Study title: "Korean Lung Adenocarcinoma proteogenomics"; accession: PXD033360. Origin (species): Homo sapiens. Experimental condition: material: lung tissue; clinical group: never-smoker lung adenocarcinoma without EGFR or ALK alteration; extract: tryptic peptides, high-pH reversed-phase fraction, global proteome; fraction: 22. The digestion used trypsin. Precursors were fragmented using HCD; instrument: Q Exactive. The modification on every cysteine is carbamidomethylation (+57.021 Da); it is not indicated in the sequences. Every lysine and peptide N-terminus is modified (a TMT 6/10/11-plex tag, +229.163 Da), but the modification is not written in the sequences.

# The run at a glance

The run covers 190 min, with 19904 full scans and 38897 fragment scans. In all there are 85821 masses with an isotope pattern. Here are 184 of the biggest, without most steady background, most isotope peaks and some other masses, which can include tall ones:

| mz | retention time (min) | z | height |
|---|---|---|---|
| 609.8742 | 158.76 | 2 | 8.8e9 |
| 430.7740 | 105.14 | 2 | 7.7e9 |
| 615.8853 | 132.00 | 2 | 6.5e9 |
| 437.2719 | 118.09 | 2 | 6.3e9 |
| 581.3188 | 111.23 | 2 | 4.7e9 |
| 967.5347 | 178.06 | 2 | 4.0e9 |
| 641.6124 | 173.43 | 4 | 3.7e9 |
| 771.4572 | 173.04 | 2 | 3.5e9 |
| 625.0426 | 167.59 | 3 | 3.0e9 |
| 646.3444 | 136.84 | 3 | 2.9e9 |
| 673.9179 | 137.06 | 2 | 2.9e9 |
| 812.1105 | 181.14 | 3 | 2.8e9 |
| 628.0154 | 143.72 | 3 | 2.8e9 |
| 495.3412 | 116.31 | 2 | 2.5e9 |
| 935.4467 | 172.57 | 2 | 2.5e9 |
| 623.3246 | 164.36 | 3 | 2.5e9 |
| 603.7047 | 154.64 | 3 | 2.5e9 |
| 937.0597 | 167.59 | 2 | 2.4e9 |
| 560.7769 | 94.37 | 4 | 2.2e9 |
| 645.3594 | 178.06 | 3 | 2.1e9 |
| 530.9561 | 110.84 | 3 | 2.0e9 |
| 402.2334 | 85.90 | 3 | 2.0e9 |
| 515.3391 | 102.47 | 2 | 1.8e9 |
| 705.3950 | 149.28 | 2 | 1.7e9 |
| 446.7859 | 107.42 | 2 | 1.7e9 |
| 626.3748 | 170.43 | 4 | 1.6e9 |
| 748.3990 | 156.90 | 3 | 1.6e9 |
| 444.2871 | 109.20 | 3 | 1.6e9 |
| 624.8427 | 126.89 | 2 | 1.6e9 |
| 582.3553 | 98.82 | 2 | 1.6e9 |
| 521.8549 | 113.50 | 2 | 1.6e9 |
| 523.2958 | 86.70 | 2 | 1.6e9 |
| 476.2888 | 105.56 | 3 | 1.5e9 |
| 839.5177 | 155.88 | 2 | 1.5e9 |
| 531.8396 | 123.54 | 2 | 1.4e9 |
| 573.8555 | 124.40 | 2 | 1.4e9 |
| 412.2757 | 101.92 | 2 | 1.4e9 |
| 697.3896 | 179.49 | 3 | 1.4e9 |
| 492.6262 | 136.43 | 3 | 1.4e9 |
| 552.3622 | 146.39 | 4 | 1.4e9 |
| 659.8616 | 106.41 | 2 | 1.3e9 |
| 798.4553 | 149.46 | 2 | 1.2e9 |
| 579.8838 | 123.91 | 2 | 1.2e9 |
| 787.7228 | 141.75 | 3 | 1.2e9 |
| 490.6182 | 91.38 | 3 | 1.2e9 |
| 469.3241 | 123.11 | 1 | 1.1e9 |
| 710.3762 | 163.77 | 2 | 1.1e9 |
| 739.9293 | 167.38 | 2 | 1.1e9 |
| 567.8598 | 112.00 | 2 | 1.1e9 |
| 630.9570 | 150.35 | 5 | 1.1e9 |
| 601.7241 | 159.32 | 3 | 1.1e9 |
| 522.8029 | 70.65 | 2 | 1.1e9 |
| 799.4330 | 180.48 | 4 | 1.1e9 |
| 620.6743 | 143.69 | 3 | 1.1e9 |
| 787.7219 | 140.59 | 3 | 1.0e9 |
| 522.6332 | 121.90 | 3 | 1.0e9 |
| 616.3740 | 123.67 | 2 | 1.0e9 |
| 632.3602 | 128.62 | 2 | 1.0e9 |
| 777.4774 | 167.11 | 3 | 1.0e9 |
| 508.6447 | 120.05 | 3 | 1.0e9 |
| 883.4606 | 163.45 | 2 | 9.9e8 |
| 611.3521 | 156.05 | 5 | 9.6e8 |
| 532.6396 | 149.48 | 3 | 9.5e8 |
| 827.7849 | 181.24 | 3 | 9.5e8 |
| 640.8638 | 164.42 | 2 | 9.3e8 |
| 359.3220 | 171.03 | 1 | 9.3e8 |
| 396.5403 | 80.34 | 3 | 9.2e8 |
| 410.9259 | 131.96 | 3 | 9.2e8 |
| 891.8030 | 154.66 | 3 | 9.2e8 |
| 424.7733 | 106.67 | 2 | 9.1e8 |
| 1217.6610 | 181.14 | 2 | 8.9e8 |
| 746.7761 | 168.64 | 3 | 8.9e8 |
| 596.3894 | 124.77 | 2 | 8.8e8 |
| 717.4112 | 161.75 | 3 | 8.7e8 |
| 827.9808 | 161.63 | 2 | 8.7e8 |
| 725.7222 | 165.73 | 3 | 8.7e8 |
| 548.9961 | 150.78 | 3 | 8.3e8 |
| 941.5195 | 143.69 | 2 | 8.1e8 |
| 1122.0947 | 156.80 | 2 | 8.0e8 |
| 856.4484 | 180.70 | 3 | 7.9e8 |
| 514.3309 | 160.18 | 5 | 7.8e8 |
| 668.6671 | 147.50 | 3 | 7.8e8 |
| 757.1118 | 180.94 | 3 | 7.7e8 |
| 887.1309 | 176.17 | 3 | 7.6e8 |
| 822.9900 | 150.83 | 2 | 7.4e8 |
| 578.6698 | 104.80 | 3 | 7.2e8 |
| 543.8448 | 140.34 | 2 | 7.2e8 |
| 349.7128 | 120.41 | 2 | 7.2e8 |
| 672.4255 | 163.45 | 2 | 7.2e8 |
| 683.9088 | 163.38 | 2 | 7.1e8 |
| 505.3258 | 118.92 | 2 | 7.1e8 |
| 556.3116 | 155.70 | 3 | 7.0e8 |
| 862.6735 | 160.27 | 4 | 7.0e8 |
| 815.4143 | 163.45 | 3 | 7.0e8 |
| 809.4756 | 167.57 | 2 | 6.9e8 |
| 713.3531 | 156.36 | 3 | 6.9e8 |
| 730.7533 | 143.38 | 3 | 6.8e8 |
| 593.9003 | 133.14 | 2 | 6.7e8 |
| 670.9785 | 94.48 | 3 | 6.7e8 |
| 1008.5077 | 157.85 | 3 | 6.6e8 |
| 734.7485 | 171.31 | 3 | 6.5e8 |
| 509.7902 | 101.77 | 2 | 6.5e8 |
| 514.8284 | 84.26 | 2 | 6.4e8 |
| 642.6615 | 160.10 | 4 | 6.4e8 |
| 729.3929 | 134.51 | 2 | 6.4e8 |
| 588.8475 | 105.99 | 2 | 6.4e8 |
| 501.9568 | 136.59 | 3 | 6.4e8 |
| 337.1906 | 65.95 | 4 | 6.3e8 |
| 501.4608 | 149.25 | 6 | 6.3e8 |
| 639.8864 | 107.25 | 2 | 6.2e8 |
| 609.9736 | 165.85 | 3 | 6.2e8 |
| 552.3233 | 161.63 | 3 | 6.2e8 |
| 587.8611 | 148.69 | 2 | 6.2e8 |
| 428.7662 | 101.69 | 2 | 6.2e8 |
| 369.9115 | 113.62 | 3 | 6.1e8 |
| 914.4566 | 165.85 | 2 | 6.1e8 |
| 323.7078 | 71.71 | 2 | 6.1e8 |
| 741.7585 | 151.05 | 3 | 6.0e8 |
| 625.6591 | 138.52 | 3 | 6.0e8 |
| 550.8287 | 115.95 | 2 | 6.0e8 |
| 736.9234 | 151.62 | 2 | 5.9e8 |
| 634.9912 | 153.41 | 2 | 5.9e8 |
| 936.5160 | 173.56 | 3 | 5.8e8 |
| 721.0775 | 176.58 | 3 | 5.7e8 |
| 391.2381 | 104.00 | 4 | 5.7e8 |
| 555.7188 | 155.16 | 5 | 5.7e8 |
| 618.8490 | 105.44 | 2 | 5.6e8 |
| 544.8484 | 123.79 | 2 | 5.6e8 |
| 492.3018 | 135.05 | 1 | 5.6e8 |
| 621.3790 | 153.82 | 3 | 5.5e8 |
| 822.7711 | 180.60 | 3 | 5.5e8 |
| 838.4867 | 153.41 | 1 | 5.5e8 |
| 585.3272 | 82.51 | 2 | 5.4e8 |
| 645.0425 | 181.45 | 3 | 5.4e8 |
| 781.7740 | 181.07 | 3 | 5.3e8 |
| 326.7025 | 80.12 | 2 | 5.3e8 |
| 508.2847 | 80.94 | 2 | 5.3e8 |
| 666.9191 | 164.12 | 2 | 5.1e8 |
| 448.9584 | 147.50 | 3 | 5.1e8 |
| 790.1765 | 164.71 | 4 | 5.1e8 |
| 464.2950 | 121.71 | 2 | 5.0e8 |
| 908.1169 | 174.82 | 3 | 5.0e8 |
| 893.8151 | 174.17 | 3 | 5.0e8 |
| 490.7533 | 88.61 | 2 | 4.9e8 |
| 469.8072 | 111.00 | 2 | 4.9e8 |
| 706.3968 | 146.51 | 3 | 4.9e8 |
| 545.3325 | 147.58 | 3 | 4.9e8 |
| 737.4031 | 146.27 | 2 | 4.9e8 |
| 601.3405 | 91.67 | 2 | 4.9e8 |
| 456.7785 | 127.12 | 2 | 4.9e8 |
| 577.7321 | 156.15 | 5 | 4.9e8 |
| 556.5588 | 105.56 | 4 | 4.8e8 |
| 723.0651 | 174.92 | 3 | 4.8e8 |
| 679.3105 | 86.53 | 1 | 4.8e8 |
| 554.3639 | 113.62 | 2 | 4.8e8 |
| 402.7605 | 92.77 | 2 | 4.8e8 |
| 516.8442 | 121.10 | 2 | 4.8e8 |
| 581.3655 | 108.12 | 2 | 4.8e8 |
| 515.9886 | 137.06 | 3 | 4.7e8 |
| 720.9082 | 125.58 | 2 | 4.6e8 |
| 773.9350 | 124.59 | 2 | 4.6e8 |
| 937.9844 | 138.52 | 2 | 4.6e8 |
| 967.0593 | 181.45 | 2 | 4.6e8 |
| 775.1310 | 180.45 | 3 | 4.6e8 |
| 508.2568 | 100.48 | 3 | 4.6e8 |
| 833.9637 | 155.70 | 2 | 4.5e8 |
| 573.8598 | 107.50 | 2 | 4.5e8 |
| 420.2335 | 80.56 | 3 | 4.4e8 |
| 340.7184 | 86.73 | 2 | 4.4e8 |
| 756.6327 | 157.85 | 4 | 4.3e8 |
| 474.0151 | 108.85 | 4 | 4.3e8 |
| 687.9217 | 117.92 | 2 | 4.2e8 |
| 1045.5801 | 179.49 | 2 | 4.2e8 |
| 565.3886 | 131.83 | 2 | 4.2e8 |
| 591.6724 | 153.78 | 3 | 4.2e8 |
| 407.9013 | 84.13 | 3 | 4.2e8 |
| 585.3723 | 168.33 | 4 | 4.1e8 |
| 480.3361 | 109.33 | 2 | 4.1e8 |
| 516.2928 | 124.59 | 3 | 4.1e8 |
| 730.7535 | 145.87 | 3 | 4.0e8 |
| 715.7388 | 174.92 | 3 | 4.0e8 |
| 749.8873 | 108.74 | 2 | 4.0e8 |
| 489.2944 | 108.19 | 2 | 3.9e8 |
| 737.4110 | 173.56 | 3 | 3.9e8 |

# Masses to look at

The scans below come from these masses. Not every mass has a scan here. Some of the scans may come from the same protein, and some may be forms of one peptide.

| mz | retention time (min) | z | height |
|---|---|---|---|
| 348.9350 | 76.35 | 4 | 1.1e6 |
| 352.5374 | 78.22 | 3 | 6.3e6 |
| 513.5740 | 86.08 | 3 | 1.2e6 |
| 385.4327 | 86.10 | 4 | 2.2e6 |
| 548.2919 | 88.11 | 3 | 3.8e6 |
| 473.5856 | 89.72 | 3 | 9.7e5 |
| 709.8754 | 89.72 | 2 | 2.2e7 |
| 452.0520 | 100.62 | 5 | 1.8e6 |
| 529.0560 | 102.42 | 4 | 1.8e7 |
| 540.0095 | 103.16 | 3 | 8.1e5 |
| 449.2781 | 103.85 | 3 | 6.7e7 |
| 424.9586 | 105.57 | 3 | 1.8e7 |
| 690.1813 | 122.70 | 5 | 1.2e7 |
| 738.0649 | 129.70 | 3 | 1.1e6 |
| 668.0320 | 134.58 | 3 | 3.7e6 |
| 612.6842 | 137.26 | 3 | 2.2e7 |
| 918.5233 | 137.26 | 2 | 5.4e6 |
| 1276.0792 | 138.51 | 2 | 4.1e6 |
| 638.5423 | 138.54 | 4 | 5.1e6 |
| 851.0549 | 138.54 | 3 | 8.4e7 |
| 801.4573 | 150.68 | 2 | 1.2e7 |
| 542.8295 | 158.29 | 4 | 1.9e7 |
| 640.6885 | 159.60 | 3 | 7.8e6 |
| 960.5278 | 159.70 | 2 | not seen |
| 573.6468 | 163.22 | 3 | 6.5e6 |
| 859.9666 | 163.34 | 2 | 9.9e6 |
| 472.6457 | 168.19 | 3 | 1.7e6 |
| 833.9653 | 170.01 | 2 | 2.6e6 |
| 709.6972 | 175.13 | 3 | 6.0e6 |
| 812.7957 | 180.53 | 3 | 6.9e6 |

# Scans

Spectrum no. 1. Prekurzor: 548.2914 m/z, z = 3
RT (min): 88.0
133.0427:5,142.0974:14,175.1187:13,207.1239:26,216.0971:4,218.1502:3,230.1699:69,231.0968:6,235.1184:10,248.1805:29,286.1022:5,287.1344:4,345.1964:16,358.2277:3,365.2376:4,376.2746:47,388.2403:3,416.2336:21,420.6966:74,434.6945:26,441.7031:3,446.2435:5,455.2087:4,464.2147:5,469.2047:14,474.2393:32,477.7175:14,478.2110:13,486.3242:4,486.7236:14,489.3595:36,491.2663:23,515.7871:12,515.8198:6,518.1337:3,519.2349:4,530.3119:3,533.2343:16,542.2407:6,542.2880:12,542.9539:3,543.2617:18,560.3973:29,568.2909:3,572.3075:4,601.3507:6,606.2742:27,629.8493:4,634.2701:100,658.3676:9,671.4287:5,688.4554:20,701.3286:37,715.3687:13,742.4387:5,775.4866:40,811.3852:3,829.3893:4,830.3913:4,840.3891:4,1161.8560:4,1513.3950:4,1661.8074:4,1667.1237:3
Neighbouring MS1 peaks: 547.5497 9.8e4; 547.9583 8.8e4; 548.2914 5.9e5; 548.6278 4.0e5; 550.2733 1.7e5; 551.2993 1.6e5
Ion assignments: 376.2746 y1 +K | 489.3595 y2 +L | 560.3973 y3 +A | 688.4554 y4 +Q | 775.4866 y5 +S | 345.1964 b1 +D | 474.2393 b2 +E | 634.2701 b3 +C | 434.6945 b5 2+ +PH | 478.2110 b6 2+ +S | 542.2407 b7 2+ +Q | 671.4287 y4-NH3 | 469.2047 b6-H2O 2+ | 533.2343 b7-H2O 2+ | 446.2435 a2 | 606.2742 a3 | 542.2880 p-H2O 3+ | 207.1239 int PH-CO | 216.0971 int SQ | 235.1184 int PH | 287.1344 int SQA | 133.0427 imm(C(cam)) | 230.1699 whole tag
Suggested sequence: DECPHSQALK
ID confidence: 99%

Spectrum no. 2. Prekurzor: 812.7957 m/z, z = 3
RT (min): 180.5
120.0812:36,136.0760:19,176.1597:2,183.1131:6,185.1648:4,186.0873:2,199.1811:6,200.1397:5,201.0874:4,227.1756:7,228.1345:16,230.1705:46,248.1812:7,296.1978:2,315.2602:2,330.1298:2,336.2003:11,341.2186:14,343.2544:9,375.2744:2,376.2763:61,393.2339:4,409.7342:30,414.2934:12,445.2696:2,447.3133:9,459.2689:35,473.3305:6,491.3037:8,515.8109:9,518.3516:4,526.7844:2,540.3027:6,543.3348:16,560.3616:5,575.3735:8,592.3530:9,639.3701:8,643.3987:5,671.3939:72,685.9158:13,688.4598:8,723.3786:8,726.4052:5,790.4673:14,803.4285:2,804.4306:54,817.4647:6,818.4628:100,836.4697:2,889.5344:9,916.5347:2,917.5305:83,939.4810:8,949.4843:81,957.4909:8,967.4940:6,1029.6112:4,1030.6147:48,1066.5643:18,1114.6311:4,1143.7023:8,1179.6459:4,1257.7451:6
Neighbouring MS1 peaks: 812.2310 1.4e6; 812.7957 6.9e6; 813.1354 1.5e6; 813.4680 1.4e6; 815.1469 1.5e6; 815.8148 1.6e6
Ion assignments: 376.2763 y1 +K | 491.3037 y2 +D | 592.3530 y3 +T | 804.4306 y5 +E(-18.01)T | 967.4940 y6 +Y | 1066.5643 y7 +V | 1179.6459 y8 +L | 343.2544 b1 +L | 414.2934 b2 +A | 543.3348 b3 +E | 671.3939 b4 +Q | 818.4628 b5 +F | 917.5305 b6 +V | 1030.6147 b7 +L | 1143.7023 b8 +L | 1257.7451 b9 +N | 949.4843 y6-H2O | 315.2602 a1 | 643.3987 a4 | 790.4673 a5 | 889.5344 a6 | 199.1811 int LL-CO | 200.1397 int LN-CO | 201.0874 int AE | 227.1756 int LL | 228.1345 int LN | 341.2186 int LLN | 120.0812 imm(F) | 136.0760 imm(Y) | 230.1705 whole tag
Suggested sequence: LAEQFVLLNLVYE(-18.01)TTDK
ID confidence: 65%
Competing matches: LAEQFVLLNLVYET(-18.01)TDK 20%
The fragments leave the site open.

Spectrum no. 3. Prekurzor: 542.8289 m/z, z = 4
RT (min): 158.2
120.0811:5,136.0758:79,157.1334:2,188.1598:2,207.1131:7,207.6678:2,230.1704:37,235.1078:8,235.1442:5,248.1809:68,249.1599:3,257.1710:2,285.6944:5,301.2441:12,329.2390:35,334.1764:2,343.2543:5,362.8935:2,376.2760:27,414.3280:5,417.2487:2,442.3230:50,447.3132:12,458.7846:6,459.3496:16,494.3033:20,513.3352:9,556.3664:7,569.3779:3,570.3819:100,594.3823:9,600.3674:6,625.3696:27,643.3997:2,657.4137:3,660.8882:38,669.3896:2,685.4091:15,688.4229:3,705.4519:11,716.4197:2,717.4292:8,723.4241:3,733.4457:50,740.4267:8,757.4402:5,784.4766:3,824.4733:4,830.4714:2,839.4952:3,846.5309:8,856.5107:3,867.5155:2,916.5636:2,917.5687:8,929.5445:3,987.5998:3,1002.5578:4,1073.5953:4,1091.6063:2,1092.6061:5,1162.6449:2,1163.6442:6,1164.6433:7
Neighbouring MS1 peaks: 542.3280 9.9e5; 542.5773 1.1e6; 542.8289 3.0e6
Ion assignments: -
Suggested sequence: unknown

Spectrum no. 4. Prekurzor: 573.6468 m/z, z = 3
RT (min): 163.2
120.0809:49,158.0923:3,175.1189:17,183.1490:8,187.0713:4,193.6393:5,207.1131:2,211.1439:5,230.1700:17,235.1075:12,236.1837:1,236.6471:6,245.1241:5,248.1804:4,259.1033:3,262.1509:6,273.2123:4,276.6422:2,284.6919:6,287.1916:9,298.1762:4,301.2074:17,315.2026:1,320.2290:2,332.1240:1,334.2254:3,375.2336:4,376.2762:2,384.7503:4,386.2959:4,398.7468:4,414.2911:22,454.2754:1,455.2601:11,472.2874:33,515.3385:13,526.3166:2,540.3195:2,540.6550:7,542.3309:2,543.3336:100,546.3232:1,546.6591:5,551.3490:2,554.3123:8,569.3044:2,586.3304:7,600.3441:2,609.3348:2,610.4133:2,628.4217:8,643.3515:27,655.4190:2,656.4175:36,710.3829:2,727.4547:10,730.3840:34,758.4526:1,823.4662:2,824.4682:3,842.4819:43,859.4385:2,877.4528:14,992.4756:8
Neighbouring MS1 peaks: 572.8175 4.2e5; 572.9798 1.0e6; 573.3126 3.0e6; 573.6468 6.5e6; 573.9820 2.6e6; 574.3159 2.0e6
Ion assignments: 175.1189 y1 +R | 262.1509 y2 +S | 375.2336 y3 +L | 472.2874 y4 +P | 236.6471 y4 2+ | 586.3304 y5 +N | 643.3515 y6 +G | 730.3840 y7 +S | 877.4528 y8 +F | 992.4756 y9 +D | 301.2074 b1 +A | 414.2911 b2 +L | 543.3336 b3 +E | 656.4175 b4 +I | 727.4547 b5 +A | 842.4819 b6 +D | 158.0923 y1-NH3 | 245.1241 y2-NH3 | 454.2754 y4-H2O | 455.2601 y4-NH3 | 569.3044 y5-NH3 | 859.4385 y8-H2O | 824.4682 b6-H2O | 273.2123 a1 | 386.2959 a2 | 515.3385 a3 | 628.4217 a4 | 183.1490 int PL-CO | 187.0713 int AD | 207.1131 int FS-CO | 211.1439 int PL | 235.1075 int FS | 259.1033 int SGN | 298.1762 int PLS | 120.0809 imm(F) | 230.1700 whole tag
Suggested sequence: ALEIADFSGNPLSR
ID confidence: 99%

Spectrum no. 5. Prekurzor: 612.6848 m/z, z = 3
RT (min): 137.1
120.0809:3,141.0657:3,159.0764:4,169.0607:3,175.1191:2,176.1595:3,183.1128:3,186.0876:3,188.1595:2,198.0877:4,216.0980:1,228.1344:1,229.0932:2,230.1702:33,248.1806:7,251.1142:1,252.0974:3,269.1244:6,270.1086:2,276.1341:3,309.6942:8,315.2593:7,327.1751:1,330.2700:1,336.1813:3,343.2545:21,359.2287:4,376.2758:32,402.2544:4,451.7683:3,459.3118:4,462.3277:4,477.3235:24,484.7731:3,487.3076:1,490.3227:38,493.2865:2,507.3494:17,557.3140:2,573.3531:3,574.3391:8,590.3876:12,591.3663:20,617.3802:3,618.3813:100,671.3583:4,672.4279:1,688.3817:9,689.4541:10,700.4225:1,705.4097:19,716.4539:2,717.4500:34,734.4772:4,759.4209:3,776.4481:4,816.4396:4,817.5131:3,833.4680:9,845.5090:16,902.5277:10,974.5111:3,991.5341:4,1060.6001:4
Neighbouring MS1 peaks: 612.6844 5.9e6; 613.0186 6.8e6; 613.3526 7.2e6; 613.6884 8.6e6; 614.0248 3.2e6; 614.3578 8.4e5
Ion assignments: 376.2758 y1 +K | 477.3235 y2 +T | 591.3663 y3 +N | 705.4097 y4 +N | 776.4481 y5 +A | 833.4680 y6 +G | 991.5341 y8 +GT | 343.2545 b1 +L | 490.3227 b2 +F | 618.3813 b3 +Q | 717.4500 b4 +V | 845.5090 b5 +Q | 902.5277 b6 +G | 1060.6001 b8 +TG | 459.3118 y2-H2O | 573.3531 y3-H2O | 574.3391 y3-NH3 | 688.3817 y4-NH3 | 759.4209 y5-NH3 | 816.4396 y6-NH3 | 974.5111 y8-NH3 | 700.4225 b4-NH3 | 315.2593 a1 | 462.3277 a2 | 590.3876 a3 | 689.4541 a4 | 817.5131 a5 | 141.0657 int GT-H2O | 159.0764 int GT | 186.0876 int QG | 198.0877 int NT-H2O | 216.0980 int NT | 228.1344 int QV | 229.0932 int NN | 276.1341 int FQ | 120.0809 imm(F) | 230.1702 whole tag
Suggested sequence: LFQVQGTGANNTK
ID confidence: 99%

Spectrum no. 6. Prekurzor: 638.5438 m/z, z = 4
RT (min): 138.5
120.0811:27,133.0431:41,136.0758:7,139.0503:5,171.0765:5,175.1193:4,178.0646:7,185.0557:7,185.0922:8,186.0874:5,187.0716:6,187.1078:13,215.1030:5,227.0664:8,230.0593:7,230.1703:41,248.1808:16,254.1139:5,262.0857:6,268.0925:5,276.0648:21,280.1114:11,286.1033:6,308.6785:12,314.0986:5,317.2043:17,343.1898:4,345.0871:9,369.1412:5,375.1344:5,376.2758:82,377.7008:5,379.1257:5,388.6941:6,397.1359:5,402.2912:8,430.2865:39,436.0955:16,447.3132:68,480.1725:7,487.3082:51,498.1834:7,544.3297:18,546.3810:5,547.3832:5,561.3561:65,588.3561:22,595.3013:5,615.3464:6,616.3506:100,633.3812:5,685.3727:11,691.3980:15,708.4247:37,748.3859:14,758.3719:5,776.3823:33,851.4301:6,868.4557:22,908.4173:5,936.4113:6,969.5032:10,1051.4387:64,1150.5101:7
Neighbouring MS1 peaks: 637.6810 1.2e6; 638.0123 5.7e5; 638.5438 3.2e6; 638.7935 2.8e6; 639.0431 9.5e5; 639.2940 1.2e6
Ion assignments: 376.2758 y1 +K | 447.3132 y2 +A | 561.3561 y3 +N | 708.4247 y4 +F | 868.4557 y5 +C | 969.5032 y6 +T | 317.2043 b1 +S | 430.2865 b2 +L | 487.3082 b3 +G | 616.3506 b4 +E | 776.3823 b5 +C | 936.4113 b6 +C | 1051.4387 b7 +D | 1150.5101 b8 +V | 544.3297 y3-NH3 | 691.3980 y4-NH3 | 851.4301 y5-NH3 | 758.3719 b5-H2O | 402.2912 a2 | 588.3561 a4 | 748.3859 a5 | 908.4173 a6 | 186.0874 int NA | 187.0716 int GE | 187.1078 int DV-CO | 215.1030 int DV | 262.0857 int TC | 276.0648 int CD | 375.1344 int CDV | 436.0955 int CCD | 120.0811 imm(F) | 133.0431 imm(C(cam)) | 230.1703 whole tag
Suggested sequence: SLGECCDVEDSTTCFNAK
ID confidence: 99%

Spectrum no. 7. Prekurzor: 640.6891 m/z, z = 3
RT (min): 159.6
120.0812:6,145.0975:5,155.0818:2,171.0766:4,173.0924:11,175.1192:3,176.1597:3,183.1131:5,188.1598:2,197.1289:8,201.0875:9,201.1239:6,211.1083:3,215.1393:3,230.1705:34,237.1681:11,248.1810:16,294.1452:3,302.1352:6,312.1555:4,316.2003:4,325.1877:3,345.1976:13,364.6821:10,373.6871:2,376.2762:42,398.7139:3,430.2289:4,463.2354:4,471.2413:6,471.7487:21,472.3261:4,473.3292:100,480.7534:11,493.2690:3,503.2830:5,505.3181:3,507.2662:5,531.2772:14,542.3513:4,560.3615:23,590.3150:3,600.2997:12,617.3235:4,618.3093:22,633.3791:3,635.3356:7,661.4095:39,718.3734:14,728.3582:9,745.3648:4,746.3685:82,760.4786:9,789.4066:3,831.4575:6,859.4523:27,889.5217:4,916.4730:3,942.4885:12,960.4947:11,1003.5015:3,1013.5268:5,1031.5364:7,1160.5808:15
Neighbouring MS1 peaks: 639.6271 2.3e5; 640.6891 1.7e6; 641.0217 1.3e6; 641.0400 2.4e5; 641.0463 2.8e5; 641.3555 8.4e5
Ion assignments: 376.2762 y1 +K | 473.3292 y2 +P | 237.1681 y2 2+ | 560.3615 y3 +S | 661.4095 y4 +T | 760.4786 y5 +V | 889.5217 y6 +E | 345.1976 b1 +D | 531.2772 b2 +W | 618.3093 b3 +S | 746.3685 b4 +Q | 859.4523 b5 +I | 960.4947 b6 +T | 1031.5364 b7 +A | 1160.5808 b8 +E | 542.3513 y3-H2O | 600.2997 b3-H2O | 728.3582 b4-H2O | 942.4885 b6-H2O | 1013.5268 b7-H2O | 503.2830 a2 | 590.3150 a3 | 718.3734 a4 | 831.4575 a5 | 145.0975 int TA-CO | 155.0818 int TA-H2O | 173.0924 int TA | 183.1131 int VT-H2O | 197.1289 int IT-H2O | 201.0875 int AE | 201.1239 int VT | 215.1393 int IT | 302.1352 int TAE | 430.2289 int SQIT | 230.1705 whole tag
Suggested sequence: DWSQITAEVTSPK
ID confidence: 99%

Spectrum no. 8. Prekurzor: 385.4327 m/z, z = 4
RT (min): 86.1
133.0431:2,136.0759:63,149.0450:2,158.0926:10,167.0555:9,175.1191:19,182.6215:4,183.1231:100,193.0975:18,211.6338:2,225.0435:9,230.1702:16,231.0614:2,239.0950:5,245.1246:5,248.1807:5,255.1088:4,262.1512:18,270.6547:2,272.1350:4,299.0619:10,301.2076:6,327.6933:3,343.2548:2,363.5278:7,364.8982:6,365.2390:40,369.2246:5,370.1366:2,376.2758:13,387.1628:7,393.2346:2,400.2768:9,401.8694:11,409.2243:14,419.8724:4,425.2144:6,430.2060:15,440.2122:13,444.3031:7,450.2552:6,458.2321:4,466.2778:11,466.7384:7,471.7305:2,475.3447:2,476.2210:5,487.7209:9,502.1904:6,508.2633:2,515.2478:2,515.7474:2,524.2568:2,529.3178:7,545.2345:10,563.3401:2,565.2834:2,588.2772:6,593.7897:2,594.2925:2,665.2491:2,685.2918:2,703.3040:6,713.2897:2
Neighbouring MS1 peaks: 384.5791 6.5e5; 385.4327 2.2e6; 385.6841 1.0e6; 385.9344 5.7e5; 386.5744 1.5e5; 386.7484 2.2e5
Ion assignments: 175.1191 y1 +R | 262.1512 y2 +S | 425.2144 y3 +Y | 588.2772 y4 +Y | 703.3040 y5 +D | 430.2060 y6 2+ +R | 487.7209 y7 2+ +D | 545.2345 y8 2+ +D | 450.2552 b2 +GY | 565.2834 b3 +D | 476.2210 b6 2+ +DRD | 158.0926 y1-NH3 | 245.1246 y2-NH3 | 685.2918 y5-H2O | 387.1628 int DDR | 502.1904 int DDRD | 136.0759 imm(Y) | 230.1702 whole tag
Suggested sequence: GYDDRDYYSR
ID confidence: 99%

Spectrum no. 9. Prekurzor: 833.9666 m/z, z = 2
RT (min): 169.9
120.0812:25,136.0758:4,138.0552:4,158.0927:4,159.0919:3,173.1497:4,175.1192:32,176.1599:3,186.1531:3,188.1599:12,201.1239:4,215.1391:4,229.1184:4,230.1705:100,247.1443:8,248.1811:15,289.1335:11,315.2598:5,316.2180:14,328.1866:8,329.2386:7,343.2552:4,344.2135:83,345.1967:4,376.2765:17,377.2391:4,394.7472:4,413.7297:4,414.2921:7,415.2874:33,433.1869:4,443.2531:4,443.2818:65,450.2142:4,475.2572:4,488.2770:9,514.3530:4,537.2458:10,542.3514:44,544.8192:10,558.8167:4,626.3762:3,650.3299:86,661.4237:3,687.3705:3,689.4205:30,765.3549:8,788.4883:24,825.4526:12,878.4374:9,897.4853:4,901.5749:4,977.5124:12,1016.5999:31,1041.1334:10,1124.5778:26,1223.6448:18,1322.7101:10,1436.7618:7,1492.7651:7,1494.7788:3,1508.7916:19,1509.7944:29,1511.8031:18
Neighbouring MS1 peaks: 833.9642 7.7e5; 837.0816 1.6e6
Ion assignments: 175.1192 y1 +R | 450.2142 y4 +GSM | 537.2458 y5 +S | 650.3299 y6 +I | 765.3549 y7 +D | 878.4374 y8 +I | 977.5124 y9 +V | 1124.5778 y10 +F | 1223.6448 y11 +V | 1322.7101 y12 +V | 344.2135 b1 +N | 443.2818 b2 +V | 542.3514 b3 +V | 689.4205 b4 +F | 788.4883 b5 +V | 901.5749 b6 +I | 1016.5999 b7 +D | 158.0927 y1-NH3 | 289.1335 y2-NH3 | 433.1869 y4-NH3 | 316.2180 a1 | 415.2874 a2 | 514.3530 a3 | 661.4237 a4 | 201.1239 int IS | 229.1184 int ID | 247.1443 int VF | 328.1866 int VID | 475.2572 int FVID | 120.0812 imm(F) | 230.1705 whole tag
Suggested sequence: NVVFVIDISGSMR with an M+1 precursor
ID confidence: 99%

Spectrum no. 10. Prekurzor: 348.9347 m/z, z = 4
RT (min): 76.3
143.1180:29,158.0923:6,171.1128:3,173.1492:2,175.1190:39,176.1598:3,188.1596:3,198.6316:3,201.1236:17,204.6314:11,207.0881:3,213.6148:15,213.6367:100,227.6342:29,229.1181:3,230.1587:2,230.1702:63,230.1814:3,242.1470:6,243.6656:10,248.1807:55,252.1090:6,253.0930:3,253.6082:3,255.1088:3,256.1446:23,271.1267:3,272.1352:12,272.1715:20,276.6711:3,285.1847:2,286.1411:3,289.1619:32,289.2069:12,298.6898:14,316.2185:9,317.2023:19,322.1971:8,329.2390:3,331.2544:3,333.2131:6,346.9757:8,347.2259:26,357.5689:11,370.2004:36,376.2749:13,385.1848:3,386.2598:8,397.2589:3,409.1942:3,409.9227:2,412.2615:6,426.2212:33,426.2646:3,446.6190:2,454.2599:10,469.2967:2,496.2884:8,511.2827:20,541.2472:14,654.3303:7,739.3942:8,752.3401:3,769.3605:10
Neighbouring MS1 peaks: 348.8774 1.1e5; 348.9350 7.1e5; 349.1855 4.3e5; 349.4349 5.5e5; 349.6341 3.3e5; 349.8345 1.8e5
Ion assignments: 175.1190 y1 +R | 289.1619 y2 +N | 426.2212 y3 +H | 213.6148 y3 2+ | 541.2472 y4 +D | 271.1267 y4 2+ | 654.3303 y5 +L | 769.3605 y6 +D | 385.1848 y6 2+ | 317.2023 b1 +S | 454.2599 b2 +H | 227.6342 b2 2+ | 511.2827 b3 +G | 256.1446 b3 2+ | 739.3942 b5 +ID | 370.2004 b5 2+ | 158.0923 y1-NH3 | 272.1352 y2-NH3 | 409.1942 y3-NH3 | 289.2069 a1 | 426.2646 a2 | 143.1180 int GI-CO | 171.1128 int GI | 201.1236 int ID-CO | 229.1181 int ID | 252.1090 int HN | 253.0930 int DH | 286.1411 int GID | 230.1702 whole tag
Suggested sequence: SHGIDLDHNR
ID confidence: 99%

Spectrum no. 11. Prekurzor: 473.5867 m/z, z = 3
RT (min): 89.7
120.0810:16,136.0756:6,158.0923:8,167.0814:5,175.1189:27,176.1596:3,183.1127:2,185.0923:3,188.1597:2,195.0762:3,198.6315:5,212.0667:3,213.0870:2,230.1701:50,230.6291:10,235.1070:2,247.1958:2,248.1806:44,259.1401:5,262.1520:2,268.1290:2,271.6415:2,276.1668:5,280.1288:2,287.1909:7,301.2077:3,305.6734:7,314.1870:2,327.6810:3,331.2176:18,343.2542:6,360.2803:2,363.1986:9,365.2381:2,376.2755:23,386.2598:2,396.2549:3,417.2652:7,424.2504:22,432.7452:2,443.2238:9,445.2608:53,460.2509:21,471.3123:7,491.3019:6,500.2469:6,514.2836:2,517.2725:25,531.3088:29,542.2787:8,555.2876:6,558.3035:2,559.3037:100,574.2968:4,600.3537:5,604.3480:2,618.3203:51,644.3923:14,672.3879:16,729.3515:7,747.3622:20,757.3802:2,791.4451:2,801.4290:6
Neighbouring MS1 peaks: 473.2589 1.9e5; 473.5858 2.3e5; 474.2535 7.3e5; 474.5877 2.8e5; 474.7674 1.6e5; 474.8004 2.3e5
Ion assignments: 175.1189 y1 +R | 276.1668 y2 +T | 363.1986 y3 +S | 460.2509 y4 +P | 230.6291 y4 2+ | 517.2725 y5 +G | 259.1401 y5 2+ | 618.3203 y6 +T | 747.3622 y7 +E | 331.2176 b1 +T | 445.2608 b2 +N | 559.3037 b3 +N | 672.3879 b4 +L | 801.4290 b5 +E | 158.0923 y1-NH3 | 443.2238 y4-NH3 | 500.2469 y5-NH3 | 729.3515 y7-H2O | 542.2787 b3-NH3 | 417.2652 a2 | 531.3088 a3 | 644.3923 a4 | 167.0814 int PS-H2O | 185.0923 int PS | 230.1701 whole tag
Suggested sequence: TNNLETGPSTR
ID confidence: 99%

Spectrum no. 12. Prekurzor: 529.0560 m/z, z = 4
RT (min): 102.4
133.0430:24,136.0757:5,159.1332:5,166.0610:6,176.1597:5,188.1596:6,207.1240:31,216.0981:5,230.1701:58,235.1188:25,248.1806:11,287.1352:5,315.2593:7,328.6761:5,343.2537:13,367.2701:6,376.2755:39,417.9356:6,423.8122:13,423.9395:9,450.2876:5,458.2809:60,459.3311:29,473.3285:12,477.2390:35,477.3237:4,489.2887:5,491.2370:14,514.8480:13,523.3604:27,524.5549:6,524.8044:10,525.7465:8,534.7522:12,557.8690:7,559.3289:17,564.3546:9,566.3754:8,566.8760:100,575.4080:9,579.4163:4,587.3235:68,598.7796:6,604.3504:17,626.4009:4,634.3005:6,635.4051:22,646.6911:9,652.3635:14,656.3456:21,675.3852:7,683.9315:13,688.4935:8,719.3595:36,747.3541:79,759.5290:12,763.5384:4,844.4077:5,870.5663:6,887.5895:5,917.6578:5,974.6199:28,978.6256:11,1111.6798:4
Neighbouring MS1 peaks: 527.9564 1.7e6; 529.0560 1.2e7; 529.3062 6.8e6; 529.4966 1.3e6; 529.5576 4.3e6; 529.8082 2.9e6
Ion assignments: 376.2755 y1 +K | 367.2701 y2 2+ +K | 423.8122 y3 2+ +L | 917.6578 y4 +A | 459.3311 y4 2+ | 523.3604 y5 2+ +Q | 566.8760 y6 2+ +S | 635.4051 y7 2+ +H | 423.9395 y7 3+ | 683.9315 y8 2+ +P | 343.2537 b1 +L | 458.2809 b2 +D | 587.3235 b3 +E | 747.3541 b4 +C | 844.4077 b5 +P | 491.2370 b6 2+ +H | 534.7522 b7 2+ +S | 598.7796 b8 2+ +Q | 634.3005 b9 2+ +A | 514.8480 y5-NH3 2+ | 557.8690 y6-H2O 2+ | 626.4009 y7-H2O 2+ | 525.7465 b7-H2O 2+ | 315.2593 a1 | 559.3289 a3 | 719.3595 a4 | 524.5549 p-H2O 4+ | 524.8044 p-NH3 4+ | 207.1240 int PH-CO | 216.0981 int SQ | 235.1188 int PH | 287.1352 int SQA | 133.0430 imm(C(cam)) | 230.1701 whole tag
Suggested sequence: LDECPHSQALKK
ID confidence: 99%

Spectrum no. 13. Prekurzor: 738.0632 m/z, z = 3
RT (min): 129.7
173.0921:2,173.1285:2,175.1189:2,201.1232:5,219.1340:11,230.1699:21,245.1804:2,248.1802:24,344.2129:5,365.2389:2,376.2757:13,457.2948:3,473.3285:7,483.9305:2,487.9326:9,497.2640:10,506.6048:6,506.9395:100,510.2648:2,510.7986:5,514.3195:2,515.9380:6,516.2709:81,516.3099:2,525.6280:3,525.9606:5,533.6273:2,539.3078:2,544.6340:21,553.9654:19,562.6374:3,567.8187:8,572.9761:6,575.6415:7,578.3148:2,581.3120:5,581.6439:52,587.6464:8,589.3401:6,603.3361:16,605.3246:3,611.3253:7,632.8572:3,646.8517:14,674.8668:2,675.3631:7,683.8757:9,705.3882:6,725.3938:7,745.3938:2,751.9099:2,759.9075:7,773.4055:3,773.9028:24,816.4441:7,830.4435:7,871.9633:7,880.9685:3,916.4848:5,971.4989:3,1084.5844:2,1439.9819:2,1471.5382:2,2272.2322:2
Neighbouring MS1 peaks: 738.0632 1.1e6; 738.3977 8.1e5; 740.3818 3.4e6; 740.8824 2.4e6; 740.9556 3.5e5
Ion assignments: -
Suggested sequence: unassigned

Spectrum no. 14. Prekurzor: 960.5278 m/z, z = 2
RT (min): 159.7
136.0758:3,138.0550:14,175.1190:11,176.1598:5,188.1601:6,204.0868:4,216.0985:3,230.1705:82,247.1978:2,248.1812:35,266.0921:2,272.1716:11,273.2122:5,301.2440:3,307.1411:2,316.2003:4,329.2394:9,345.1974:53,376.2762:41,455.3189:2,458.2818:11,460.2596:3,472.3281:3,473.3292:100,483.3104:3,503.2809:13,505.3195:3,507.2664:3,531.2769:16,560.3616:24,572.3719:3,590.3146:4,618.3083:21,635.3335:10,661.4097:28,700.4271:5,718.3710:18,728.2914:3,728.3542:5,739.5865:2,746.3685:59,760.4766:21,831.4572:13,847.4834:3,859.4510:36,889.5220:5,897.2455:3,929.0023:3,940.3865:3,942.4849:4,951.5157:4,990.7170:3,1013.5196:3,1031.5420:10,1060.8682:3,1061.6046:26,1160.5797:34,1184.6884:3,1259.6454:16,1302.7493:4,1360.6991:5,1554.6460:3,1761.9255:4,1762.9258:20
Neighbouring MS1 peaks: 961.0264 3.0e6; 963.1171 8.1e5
Same neutral mass as scan 7, at another charge and at about the same time. Shared peaks include scan 7's b7, b8, y1, y2, y3, y4, y5 and y6.
Ion assignments: 376.2762 y1 +K | 473.3292 y2 +P | 560.3616 y3 +S | 661.4097 y4 +T | 760.4766 y5 +V | 889.5220 y6 +E | 1061.6046 y8 +TA | 1302.7493 y10 +QI | 345.1974 b1 +D | 531.2769 b2 +W | 618.3083 b3 +S | 746.3685 b4 +Q | 859.4510 b5 +I | 1031.5420 b7 +TA | 1160.5797 b8 +E | 1259.6454 b9 +V | 1360.6991 b10 +T | 455.3189 y2-H2O | 728.3542 b4-H2O | 942.4849 b6-H2O | 1013.5196 b7-H2O | 503.2809 a2 | 590.3146 a3 | 718.3710 a4 | 831.4572 a5 | 951.5157 p-H2O 2+ | 216.0985 int SQ | 230.1705 whole tag
Suggested sequence: DWSQITAEVTSPK
ID confidence: 99%

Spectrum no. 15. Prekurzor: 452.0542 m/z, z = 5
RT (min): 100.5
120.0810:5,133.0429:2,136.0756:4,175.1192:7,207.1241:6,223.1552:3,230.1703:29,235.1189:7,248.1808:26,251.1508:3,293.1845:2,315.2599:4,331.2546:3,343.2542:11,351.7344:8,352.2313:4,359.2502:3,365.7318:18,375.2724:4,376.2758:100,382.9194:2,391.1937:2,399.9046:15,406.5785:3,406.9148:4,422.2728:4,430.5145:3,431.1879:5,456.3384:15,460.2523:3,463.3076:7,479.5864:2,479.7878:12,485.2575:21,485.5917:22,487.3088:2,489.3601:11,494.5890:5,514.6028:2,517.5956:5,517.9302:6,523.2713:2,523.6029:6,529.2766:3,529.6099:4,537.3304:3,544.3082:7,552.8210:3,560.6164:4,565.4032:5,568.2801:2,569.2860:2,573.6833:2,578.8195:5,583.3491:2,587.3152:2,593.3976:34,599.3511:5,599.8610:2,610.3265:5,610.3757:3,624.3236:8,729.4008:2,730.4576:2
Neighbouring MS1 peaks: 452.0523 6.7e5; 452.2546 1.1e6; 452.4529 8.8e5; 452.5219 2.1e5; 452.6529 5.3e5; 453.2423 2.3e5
Ion assignments: 376.2758 y1 +K | 489.3601 y2 +L | 343.2542 b1 +I | 456.3384 b2 +I | 593.3976 b3 +H | 730.4576 b4 +H | 365.7318 b4 2+ | 422.2728 b5 2+ +L | 479.7878 b6 2+ +D | 544.3082 b7 2+ +E | 624.3236 b8 2+ +C | 494.5890 b10 3+ +PH | 523.6029 b11 3+ +S | 359.2502 y1-NH3 | 315.2599 a1 | 565.4032 a3 | 207.1241 int PH-CO | 223.1552 int IH-CO | 235.1189 int PH | 251.1508 int IH | 133.0429 imm(C(cam)) | 230.1703 whole tag
Suggested sequence: IIHHLDECPHSQALK
ID confidence: 99%

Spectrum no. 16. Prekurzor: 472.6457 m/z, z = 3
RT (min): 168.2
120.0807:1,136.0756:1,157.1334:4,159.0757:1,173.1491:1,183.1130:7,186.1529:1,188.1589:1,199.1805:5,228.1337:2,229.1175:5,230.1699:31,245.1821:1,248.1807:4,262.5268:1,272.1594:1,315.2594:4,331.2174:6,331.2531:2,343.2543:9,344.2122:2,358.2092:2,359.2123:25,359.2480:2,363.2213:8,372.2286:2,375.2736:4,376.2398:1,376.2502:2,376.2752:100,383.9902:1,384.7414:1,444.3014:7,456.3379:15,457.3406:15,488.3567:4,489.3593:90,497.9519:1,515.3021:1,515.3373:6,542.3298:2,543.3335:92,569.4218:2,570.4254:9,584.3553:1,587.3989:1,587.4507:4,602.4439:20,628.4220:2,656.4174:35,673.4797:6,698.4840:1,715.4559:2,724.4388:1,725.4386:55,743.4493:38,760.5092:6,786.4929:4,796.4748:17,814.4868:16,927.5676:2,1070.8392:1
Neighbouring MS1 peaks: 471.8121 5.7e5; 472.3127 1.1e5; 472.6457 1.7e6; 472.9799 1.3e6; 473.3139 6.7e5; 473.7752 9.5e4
Ion assignments: 376.2752 y1 +K | 489.3593 y2 +L | 245.1821 y2 2+ | 602.4439 y3 +L | 673.4797 y4 +A | 760.5092 y5 +S | 359.2123 b1 +E | 543.3335 b3 +LA | 656.4174 b4 +L | 743.4493 b5 +S | 814.4868 b6 +A | 927.5676 b7 +L | 359.2480 y1-NH3 | 725.4386 b5-H2O | 796.4748 b6-H2O | 331.2174 a1 | 444.3014 a2 | 515.3373 a3 | 628.4220 a4 | 715.4559 a5 | 786.4929 a6 | 159.0757 int SA | 272.1594 int ALS | 230.1699 whole tag
Suggested sequence: ELALSALLK
ID confidence: 99%

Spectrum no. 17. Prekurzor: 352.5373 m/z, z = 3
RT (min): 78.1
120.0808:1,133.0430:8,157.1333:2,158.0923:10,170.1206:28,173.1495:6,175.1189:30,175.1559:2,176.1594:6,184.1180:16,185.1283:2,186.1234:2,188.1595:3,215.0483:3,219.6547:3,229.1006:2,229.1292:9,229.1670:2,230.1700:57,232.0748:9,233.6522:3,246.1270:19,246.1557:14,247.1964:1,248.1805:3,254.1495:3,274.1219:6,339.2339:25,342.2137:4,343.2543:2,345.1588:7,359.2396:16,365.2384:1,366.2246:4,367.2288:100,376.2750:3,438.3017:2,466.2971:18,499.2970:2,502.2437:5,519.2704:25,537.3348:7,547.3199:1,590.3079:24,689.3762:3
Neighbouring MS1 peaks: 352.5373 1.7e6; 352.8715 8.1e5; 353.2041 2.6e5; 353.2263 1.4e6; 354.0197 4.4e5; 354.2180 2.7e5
Ion assignments: 175.1189 y1 +R | 246.1557 y2 +A | 359.2396 y3 +L | 519.2704 y4 +C | 590.3079 y5 +A | 689.3762 y6 +V | 367.2288 b1 +H | 184.1180 b1 2+ | 466.2971 b2 +V | 233.6522 b2 2+ | 537.3348 b3 +A | 158.0923 y1-NH3 | 229.1292 y2-NH3 | 342.2137 y3-NH3 | 502.2437 y4-NH3 | 339.2339 a1 | 438.3017 a2 | 157.1333 int LA-CO | 185.1283 int LA | 232.0748 int AC | 246.1270 int CL-CO | 274.1219 int CL | 345.1588 int ACL | 133.0430 imm(C(cam)) | 230.1700 whole tag
Suggested sequence: HVACLAR
ID confidence: 99%

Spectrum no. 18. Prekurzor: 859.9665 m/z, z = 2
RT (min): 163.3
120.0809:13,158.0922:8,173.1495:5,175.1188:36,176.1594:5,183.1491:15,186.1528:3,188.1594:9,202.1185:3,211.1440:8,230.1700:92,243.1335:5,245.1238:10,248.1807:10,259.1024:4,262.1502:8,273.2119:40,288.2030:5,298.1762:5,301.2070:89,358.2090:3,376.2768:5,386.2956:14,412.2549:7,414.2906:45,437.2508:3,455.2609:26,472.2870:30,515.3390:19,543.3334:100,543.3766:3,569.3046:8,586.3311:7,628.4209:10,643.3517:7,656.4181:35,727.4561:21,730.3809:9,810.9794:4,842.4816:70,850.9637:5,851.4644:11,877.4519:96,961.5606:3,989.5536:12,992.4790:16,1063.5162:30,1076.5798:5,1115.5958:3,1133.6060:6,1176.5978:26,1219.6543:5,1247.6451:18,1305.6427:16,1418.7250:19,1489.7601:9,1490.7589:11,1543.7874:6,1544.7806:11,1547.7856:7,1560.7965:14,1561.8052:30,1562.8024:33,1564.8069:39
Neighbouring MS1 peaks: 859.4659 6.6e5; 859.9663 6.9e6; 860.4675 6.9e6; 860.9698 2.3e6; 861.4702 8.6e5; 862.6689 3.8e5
The same neutral mass as scan 4, in a different charge state and at about the same time. The peaks in common include scan 4's y1, y2, y4, y5, y6, y7, y8 and y9.
Ion assignments: 175.1188 y1 +R | 262.1502 y2 +S | 472.2870 y4 +PL | 586.3311 y5 +N | 643.3517 y6 +G | 730.3809 y7 +S | 877.4519 y8 +F | 992.4790 y9 +D | 1063.5162 y10 +A | 1176.5978 y11 +I | 1305.6427 y12 +E | 1418.7250 y13 +L | 301.2070 b1 +A | 414.2906 b2 +L | 543.3334 b3 +E | 656.4181 b4 +I | 727.4561 b5 +A | 842.4816 b6 +D | 989.5536 b7 +F | 1076.5798 b8 +S | 1133.6060 b9 +G | 1247.6451 b10 +N | 158.0922 y1-NH3 | 245.1238 y2-NH3 | 358.2090 y3-NH3 | 455.2609 y4-NH3 | 569.3046 y5-NH3 | 1115.5958 b9-H2O | 273.2119 a1 | 386.2956 a2 | 515.3390 a3 | 628.4209 a4 | 961.5606 a7 | 1219.6543 a10 | 850.9637 p-H2O 2+ | 183.1491 int PL-CO | 211.1440 int PL | 243.1335 int LE | 259.1024 int SGN | 298.1762 int PLS | 120.0809 imm(F) | 230.1700 whole tag
Suggested sequence: ALEIADFSGNPLSR
ID confidence: 99%

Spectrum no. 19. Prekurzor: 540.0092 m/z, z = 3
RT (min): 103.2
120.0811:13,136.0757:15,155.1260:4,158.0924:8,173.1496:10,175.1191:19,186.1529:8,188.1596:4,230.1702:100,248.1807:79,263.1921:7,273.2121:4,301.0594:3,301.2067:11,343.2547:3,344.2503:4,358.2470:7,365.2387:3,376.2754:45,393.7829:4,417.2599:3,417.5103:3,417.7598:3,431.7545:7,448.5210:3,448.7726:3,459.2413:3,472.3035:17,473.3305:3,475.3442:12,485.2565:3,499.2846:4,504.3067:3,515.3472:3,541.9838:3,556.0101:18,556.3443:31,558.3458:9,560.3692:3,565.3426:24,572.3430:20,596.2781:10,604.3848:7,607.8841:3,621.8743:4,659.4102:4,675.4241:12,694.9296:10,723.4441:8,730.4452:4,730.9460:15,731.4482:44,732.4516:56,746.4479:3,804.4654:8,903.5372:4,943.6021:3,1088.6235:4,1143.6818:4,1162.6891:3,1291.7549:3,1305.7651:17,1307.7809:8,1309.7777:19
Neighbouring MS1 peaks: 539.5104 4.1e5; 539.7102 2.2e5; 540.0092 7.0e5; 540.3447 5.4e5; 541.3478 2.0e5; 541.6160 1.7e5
Ion assignments: 376.2754 y1 +K | 475.3442 y2 +V | 604.3848 y3 +E | 675.4241 y4 +A | 804.4654 y5 +E | 903.5372 y6 +V | 659.4102 y8 2+ +GK | 301.2067 b1 +A | 358.2470 b3 2+ +GK | 943.6021 b5 +VE | 472.3035 b5 2+ | 1143.6818 b7 +AE | 572.3430 b7 2+ | 621.8743 b8 2+ +V | 273.2121 a1 | 230.1702 whole tag
Suggested sequence: AGKVEAEVK
ID confidence: 99%

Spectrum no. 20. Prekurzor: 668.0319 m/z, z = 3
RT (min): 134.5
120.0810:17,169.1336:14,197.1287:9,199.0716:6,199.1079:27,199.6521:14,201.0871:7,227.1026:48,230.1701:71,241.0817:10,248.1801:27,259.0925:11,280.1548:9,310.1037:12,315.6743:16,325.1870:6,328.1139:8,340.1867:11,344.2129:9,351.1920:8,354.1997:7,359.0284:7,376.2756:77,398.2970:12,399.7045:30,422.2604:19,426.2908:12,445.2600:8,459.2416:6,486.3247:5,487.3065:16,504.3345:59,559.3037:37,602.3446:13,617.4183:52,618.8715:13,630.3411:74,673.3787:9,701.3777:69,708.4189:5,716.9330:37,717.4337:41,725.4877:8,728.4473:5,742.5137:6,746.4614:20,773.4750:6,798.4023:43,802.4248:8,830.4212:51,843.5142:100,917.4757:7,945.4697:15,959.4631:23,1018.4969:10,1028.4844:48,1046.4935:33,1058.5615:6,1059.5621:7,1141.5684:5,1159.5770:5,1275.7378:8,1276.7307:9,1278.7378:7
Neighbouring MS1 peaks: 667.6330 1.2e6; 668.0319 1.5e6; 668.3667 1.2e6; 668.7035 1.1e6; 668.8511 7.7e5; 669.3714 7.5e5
Ion assignments: 376.2756 y1 +K | 504.3345 y2 +Q | 617.4183 y3 +I | 746.4614 y4 +E | 843.5142 y5 +P | 422.2604 y5 2+ | 344.2129 b1 +N | 445.2600 b2 +T | 559.3037 b3 +N | 630.3411 b4 +A | 701.3777 b5 +A | 830.4212 b6 +E | 959.4631 b7 +E | 1046.4935 b8 +S | 1159.5770 b9 +L | 486.3247 y2-H2O | 487.3065 y2-NH3 | 728.4473 y4-H2O | 1028.4844 b8-H2O | 1141.5684 b9-H2O | 602.3446 a4 | 673.3787 a5 | 802.4248 a6 | 1018.4969 a8 | 199.1079 int PE-CO | 201.0871 int AE | 227.1026 int PE | 241.0817 int EE-H2O | 259.0925 int EE | 340.1867 int LPE | 230.1701 whole tag
Suggested sequence: NTNAAEESLPEIQK
ID confidence: 99%

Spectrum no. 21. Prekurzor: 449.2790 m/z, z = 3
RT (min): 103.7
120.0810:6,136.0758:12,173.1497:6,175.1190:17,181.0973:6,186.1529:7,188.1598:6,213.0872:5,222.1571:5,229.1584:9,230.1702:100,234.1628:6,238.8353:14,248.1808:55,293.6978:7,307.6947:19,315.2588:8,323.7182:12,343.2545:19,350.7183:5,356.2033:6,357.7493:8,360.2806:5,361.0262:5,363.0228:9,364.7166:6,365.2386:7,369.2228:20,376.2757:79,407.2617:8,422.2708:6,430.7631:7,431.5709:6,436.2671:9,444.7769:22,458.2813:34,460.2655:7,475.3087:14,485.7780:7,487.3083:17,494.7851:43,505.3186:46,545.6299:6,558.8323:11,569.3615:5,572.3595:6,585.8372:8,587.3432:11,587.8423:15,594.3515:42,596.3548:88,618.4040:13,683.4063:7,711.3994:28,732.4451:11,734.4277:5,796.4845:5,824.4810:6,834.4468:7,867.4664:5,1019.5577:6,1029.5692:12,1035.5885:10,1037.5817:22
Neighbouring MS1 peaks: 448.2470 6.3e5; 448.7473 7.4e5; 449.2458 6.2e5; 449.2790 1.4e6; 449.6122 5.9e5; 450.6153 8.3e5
Ion assignments: 376.2757 y1 +K | 732.4451 y5 | 444.7769 y6 2+ +R | 458.2813 b2 +DL | 307.6947 b3 2+ +R | 485.7780 b7 2+ | 487.3083 y3-NH3 | 436.2671 y6-NH3 2+ | 711.3994 b4-H2O | 356.2033 b4-H2O 2+ | 824.4810 b5-H2O | 230.1702 whole tag
Suggested sequence: DLRDIGAK
ID confidence: 25%

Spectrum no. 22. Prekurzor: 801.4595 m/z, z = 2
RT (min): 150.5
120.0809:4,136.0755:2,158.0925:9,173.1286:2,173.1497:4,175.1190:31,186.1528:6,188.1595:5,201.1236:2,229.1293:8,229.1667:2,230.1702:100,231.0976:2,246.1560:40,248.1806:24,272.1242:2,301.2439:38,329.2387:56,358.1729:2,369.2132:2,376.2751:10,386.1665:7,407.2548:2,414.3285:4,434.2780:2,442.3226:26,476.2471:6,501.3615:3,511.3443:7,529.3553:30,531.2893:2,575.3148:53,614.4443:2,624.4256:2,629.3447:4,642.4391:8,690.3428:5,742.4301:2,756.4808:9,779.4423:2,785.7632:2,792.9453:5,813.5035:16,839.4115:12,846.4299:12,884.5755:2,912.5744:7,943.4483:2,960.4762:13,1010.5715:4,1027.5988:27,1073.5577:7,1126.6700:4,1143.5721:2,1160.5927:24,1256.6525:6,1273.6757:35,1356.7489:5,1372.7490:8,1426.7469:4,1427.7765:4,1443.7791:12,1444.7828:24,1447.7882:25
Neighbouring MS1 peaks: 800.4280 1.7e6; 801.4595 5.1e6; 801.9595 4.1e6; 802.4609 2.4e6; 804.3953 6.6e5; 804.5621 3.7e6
Ion assignments: 175.1190 y1 +R | 246.1560 y2 +A | 476.2471 y4 +TE | 575.3148 y5 +V | 690.3428 y6 +D | 846.4299 y8 +GV | 960.4762 y9 +N | 1073.5577 y10 +I | 1160.5927 y11 +S | 1273.6757 y12 +L | 329.2387 b1 +V | 442.3226 b2 +L | 529.3553 b3 +S | 642.4391 b4 +I | 756.4808 b5 +N | 813.5035 b6 +G | 912.5744 b7 +V | 1027.5988 b8 +D | 1126.6700 b9 +V | 1356.7489 b11 +TE | 158.0925 y1-NH3 | 229.1293 y2-NH3 | 358.1729 y3-NH3 | 943.4483 y9-NH3 | 1143.5721 y11-NH3 | 1256.6525 y12-NH3 | 511.3443 b3-H2O | 624.4256 b4-H2O | 1010.5715 b8-NH3 | 301.2439 a1 | 414.3285 a2 | 501.3615 a3 | 614.4443 a4 | 884.5755 a7 | 792.9453 p-NH3 2+ | 173.1286 int LS-CO | 201.1236 int LS | 231.0976 int TE | 272.1242 int GVD | 386.1665 int NGVD | 230.1702 whole tag
Suggested sequence: VLSINGVDVTEAR
ID confidence: 99%

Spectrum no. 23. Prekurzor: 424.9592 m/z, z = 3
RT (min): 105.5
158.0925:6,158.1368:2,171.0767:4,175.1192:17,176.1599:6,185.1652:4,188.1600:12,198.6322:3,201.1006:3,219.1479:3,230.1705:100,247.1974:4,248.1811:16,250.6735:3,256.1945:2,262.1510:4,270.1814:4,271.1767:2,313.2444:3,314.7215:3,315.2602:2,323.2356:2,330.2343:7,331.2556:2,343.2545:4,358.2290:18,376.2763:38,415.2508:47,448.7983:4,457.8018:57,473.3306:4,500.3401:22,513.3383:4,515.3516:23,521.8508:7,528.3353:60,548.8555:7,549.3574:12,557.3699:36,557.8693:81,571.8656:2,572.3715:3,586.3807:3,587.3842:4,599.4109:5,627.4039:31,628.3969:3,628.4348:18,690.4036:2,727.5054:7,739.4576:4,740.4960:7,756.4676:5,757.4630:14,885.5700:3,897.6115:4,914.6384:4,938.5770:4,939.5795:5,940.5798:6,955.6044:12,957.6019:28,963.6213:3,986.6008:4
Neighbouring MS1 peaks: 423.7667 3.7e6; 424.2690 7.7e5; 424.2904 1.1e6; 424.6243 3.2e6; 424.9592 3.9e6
Ion assignments: 376.2763 y1 +K | 323.2356 y3 2+ +IR | 914.6384 y6 +GLV | 358.2290 b1 +Q | 415.2508 b2 +G | 528.3353 b3 +L | 627.4039 b4 +V | 448.7983 b6 2+ +IR | 515.3516 y2-NH3 | 628.4348 y3-NH3 | 314.7215 y3-NH3 2+ | 727.5054 y4-NH3 | 897.6115 y6-NH3 | 330.2343 a1 | 500.3401 a3 | 599.4109 a4 | 270.1814 int GLV | 230.1705 whole tag
Suggested sequence: QGLVIRK with an M+1 precursor
ID confidence: 99%

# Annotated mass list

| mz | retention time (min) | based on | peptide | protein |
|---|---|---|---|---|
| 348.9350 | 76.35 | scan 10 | SHGIDLDHNR | SMC4 |
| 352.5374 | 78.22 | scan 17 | HVACLAR | SCRIB |
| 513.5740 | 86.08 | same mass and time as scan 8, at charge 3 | GYDDRDYYSR | TRA2B |
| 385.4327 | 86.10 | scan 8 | GYDDRDYYSR | TRA2B |
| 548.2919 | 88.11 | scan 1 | DECPHSQALK | AGR2 |
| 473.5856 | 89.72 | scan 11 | TNNLETGPSTR | VIL1 |
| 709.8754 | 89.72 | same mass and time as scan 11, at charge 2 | TNNLETGPSTR | VIL1 |
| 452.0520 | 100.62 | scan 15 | IIHHLDECPHSQALK | AGR2 |
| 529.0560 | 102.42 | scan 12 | LDECPHSQALKK | AGR2 |
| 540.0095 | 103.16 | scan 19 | AGKVEAEVK | SMC4 |
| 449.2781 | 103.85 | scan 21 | DLRDIGAK (only a guess) | - |
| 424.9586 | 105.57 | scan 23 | QGLVIRK with an M+1 precursor | VIL1 |
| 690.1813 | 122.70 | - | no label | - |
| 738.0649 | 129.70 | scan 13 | no label | - |
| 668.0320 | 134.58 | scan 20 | NTNAAEESLPEIQK | SMC4 |
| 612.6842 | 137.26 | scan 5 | LFQVQGTGANNTK | VIL1 |
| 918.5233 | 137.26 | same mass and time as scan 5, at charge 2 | LFQVQGTGANNTK | VIL1 |
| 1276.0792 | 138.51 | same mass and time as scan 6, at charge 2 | SLGECCDVEDSTTCFNAK | GC |
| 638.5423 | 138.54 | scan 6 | SLGECCDVEDSTTCFNAK | GC |
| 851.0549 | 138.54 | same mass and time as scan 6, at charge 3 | SLGECCDVEDSTTCFNAK | GC |
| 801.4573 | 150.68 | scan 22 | VLSINGVDVTEAR | SCRIB |
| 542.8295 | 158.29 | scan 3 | no label | - |
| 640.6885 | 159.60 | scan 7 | DWSQITAEVTSPK | VIL1 |
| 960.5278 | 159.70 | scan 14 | DWSQITAEVTSPK | VIL1 |
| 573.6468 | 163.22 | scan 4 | ALEIADFSGNPLSR | SCRIB |
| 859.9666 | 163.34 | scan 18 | ALEIADFSGNPLSR | SCRIB |
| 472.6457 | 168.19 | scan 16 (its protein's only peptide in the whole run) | ELALSALLK | NOC4L (rests on one peptide) |
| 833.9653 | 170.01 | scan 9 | NVVFVIDISGSMR with an M+1 precursor | ITIH1 |
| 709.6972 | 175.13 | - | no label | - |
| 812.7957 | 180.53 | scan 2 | LAEQFVLLNLVYE(-18.01)TTDK (site uncertain) | AGR2 |

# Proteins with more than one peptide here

- Scans 1, 2, 12 and 15: 4 peptides of Anterior gradient protein 2 homolog (AGR2, O95994). These scans cover residues 74-89 and 100-116 of its 175 residues.
- Scans 4, 17, 18 and 22: 3 peptides of Protein scribble homolog (SCRIB, Q14160). These scans cover residues 106-119, 861-867 and 915-927 of its 1655 residues.
- Scans 5, 7, 11, 14 and 23: 4 peptides of Villin-1 (VIL1, P09327). These scans cover residues 113-119, 506-529 and 737-749 of its 827 residues.
- Scans 10, 19 and 20: 3 peptides of Structural maintenance of chromosomes protein 4 (SMC4, Q9NTJ3). These scans cover residues 215-224, 877-885 and 975-988 of its 1288 residues.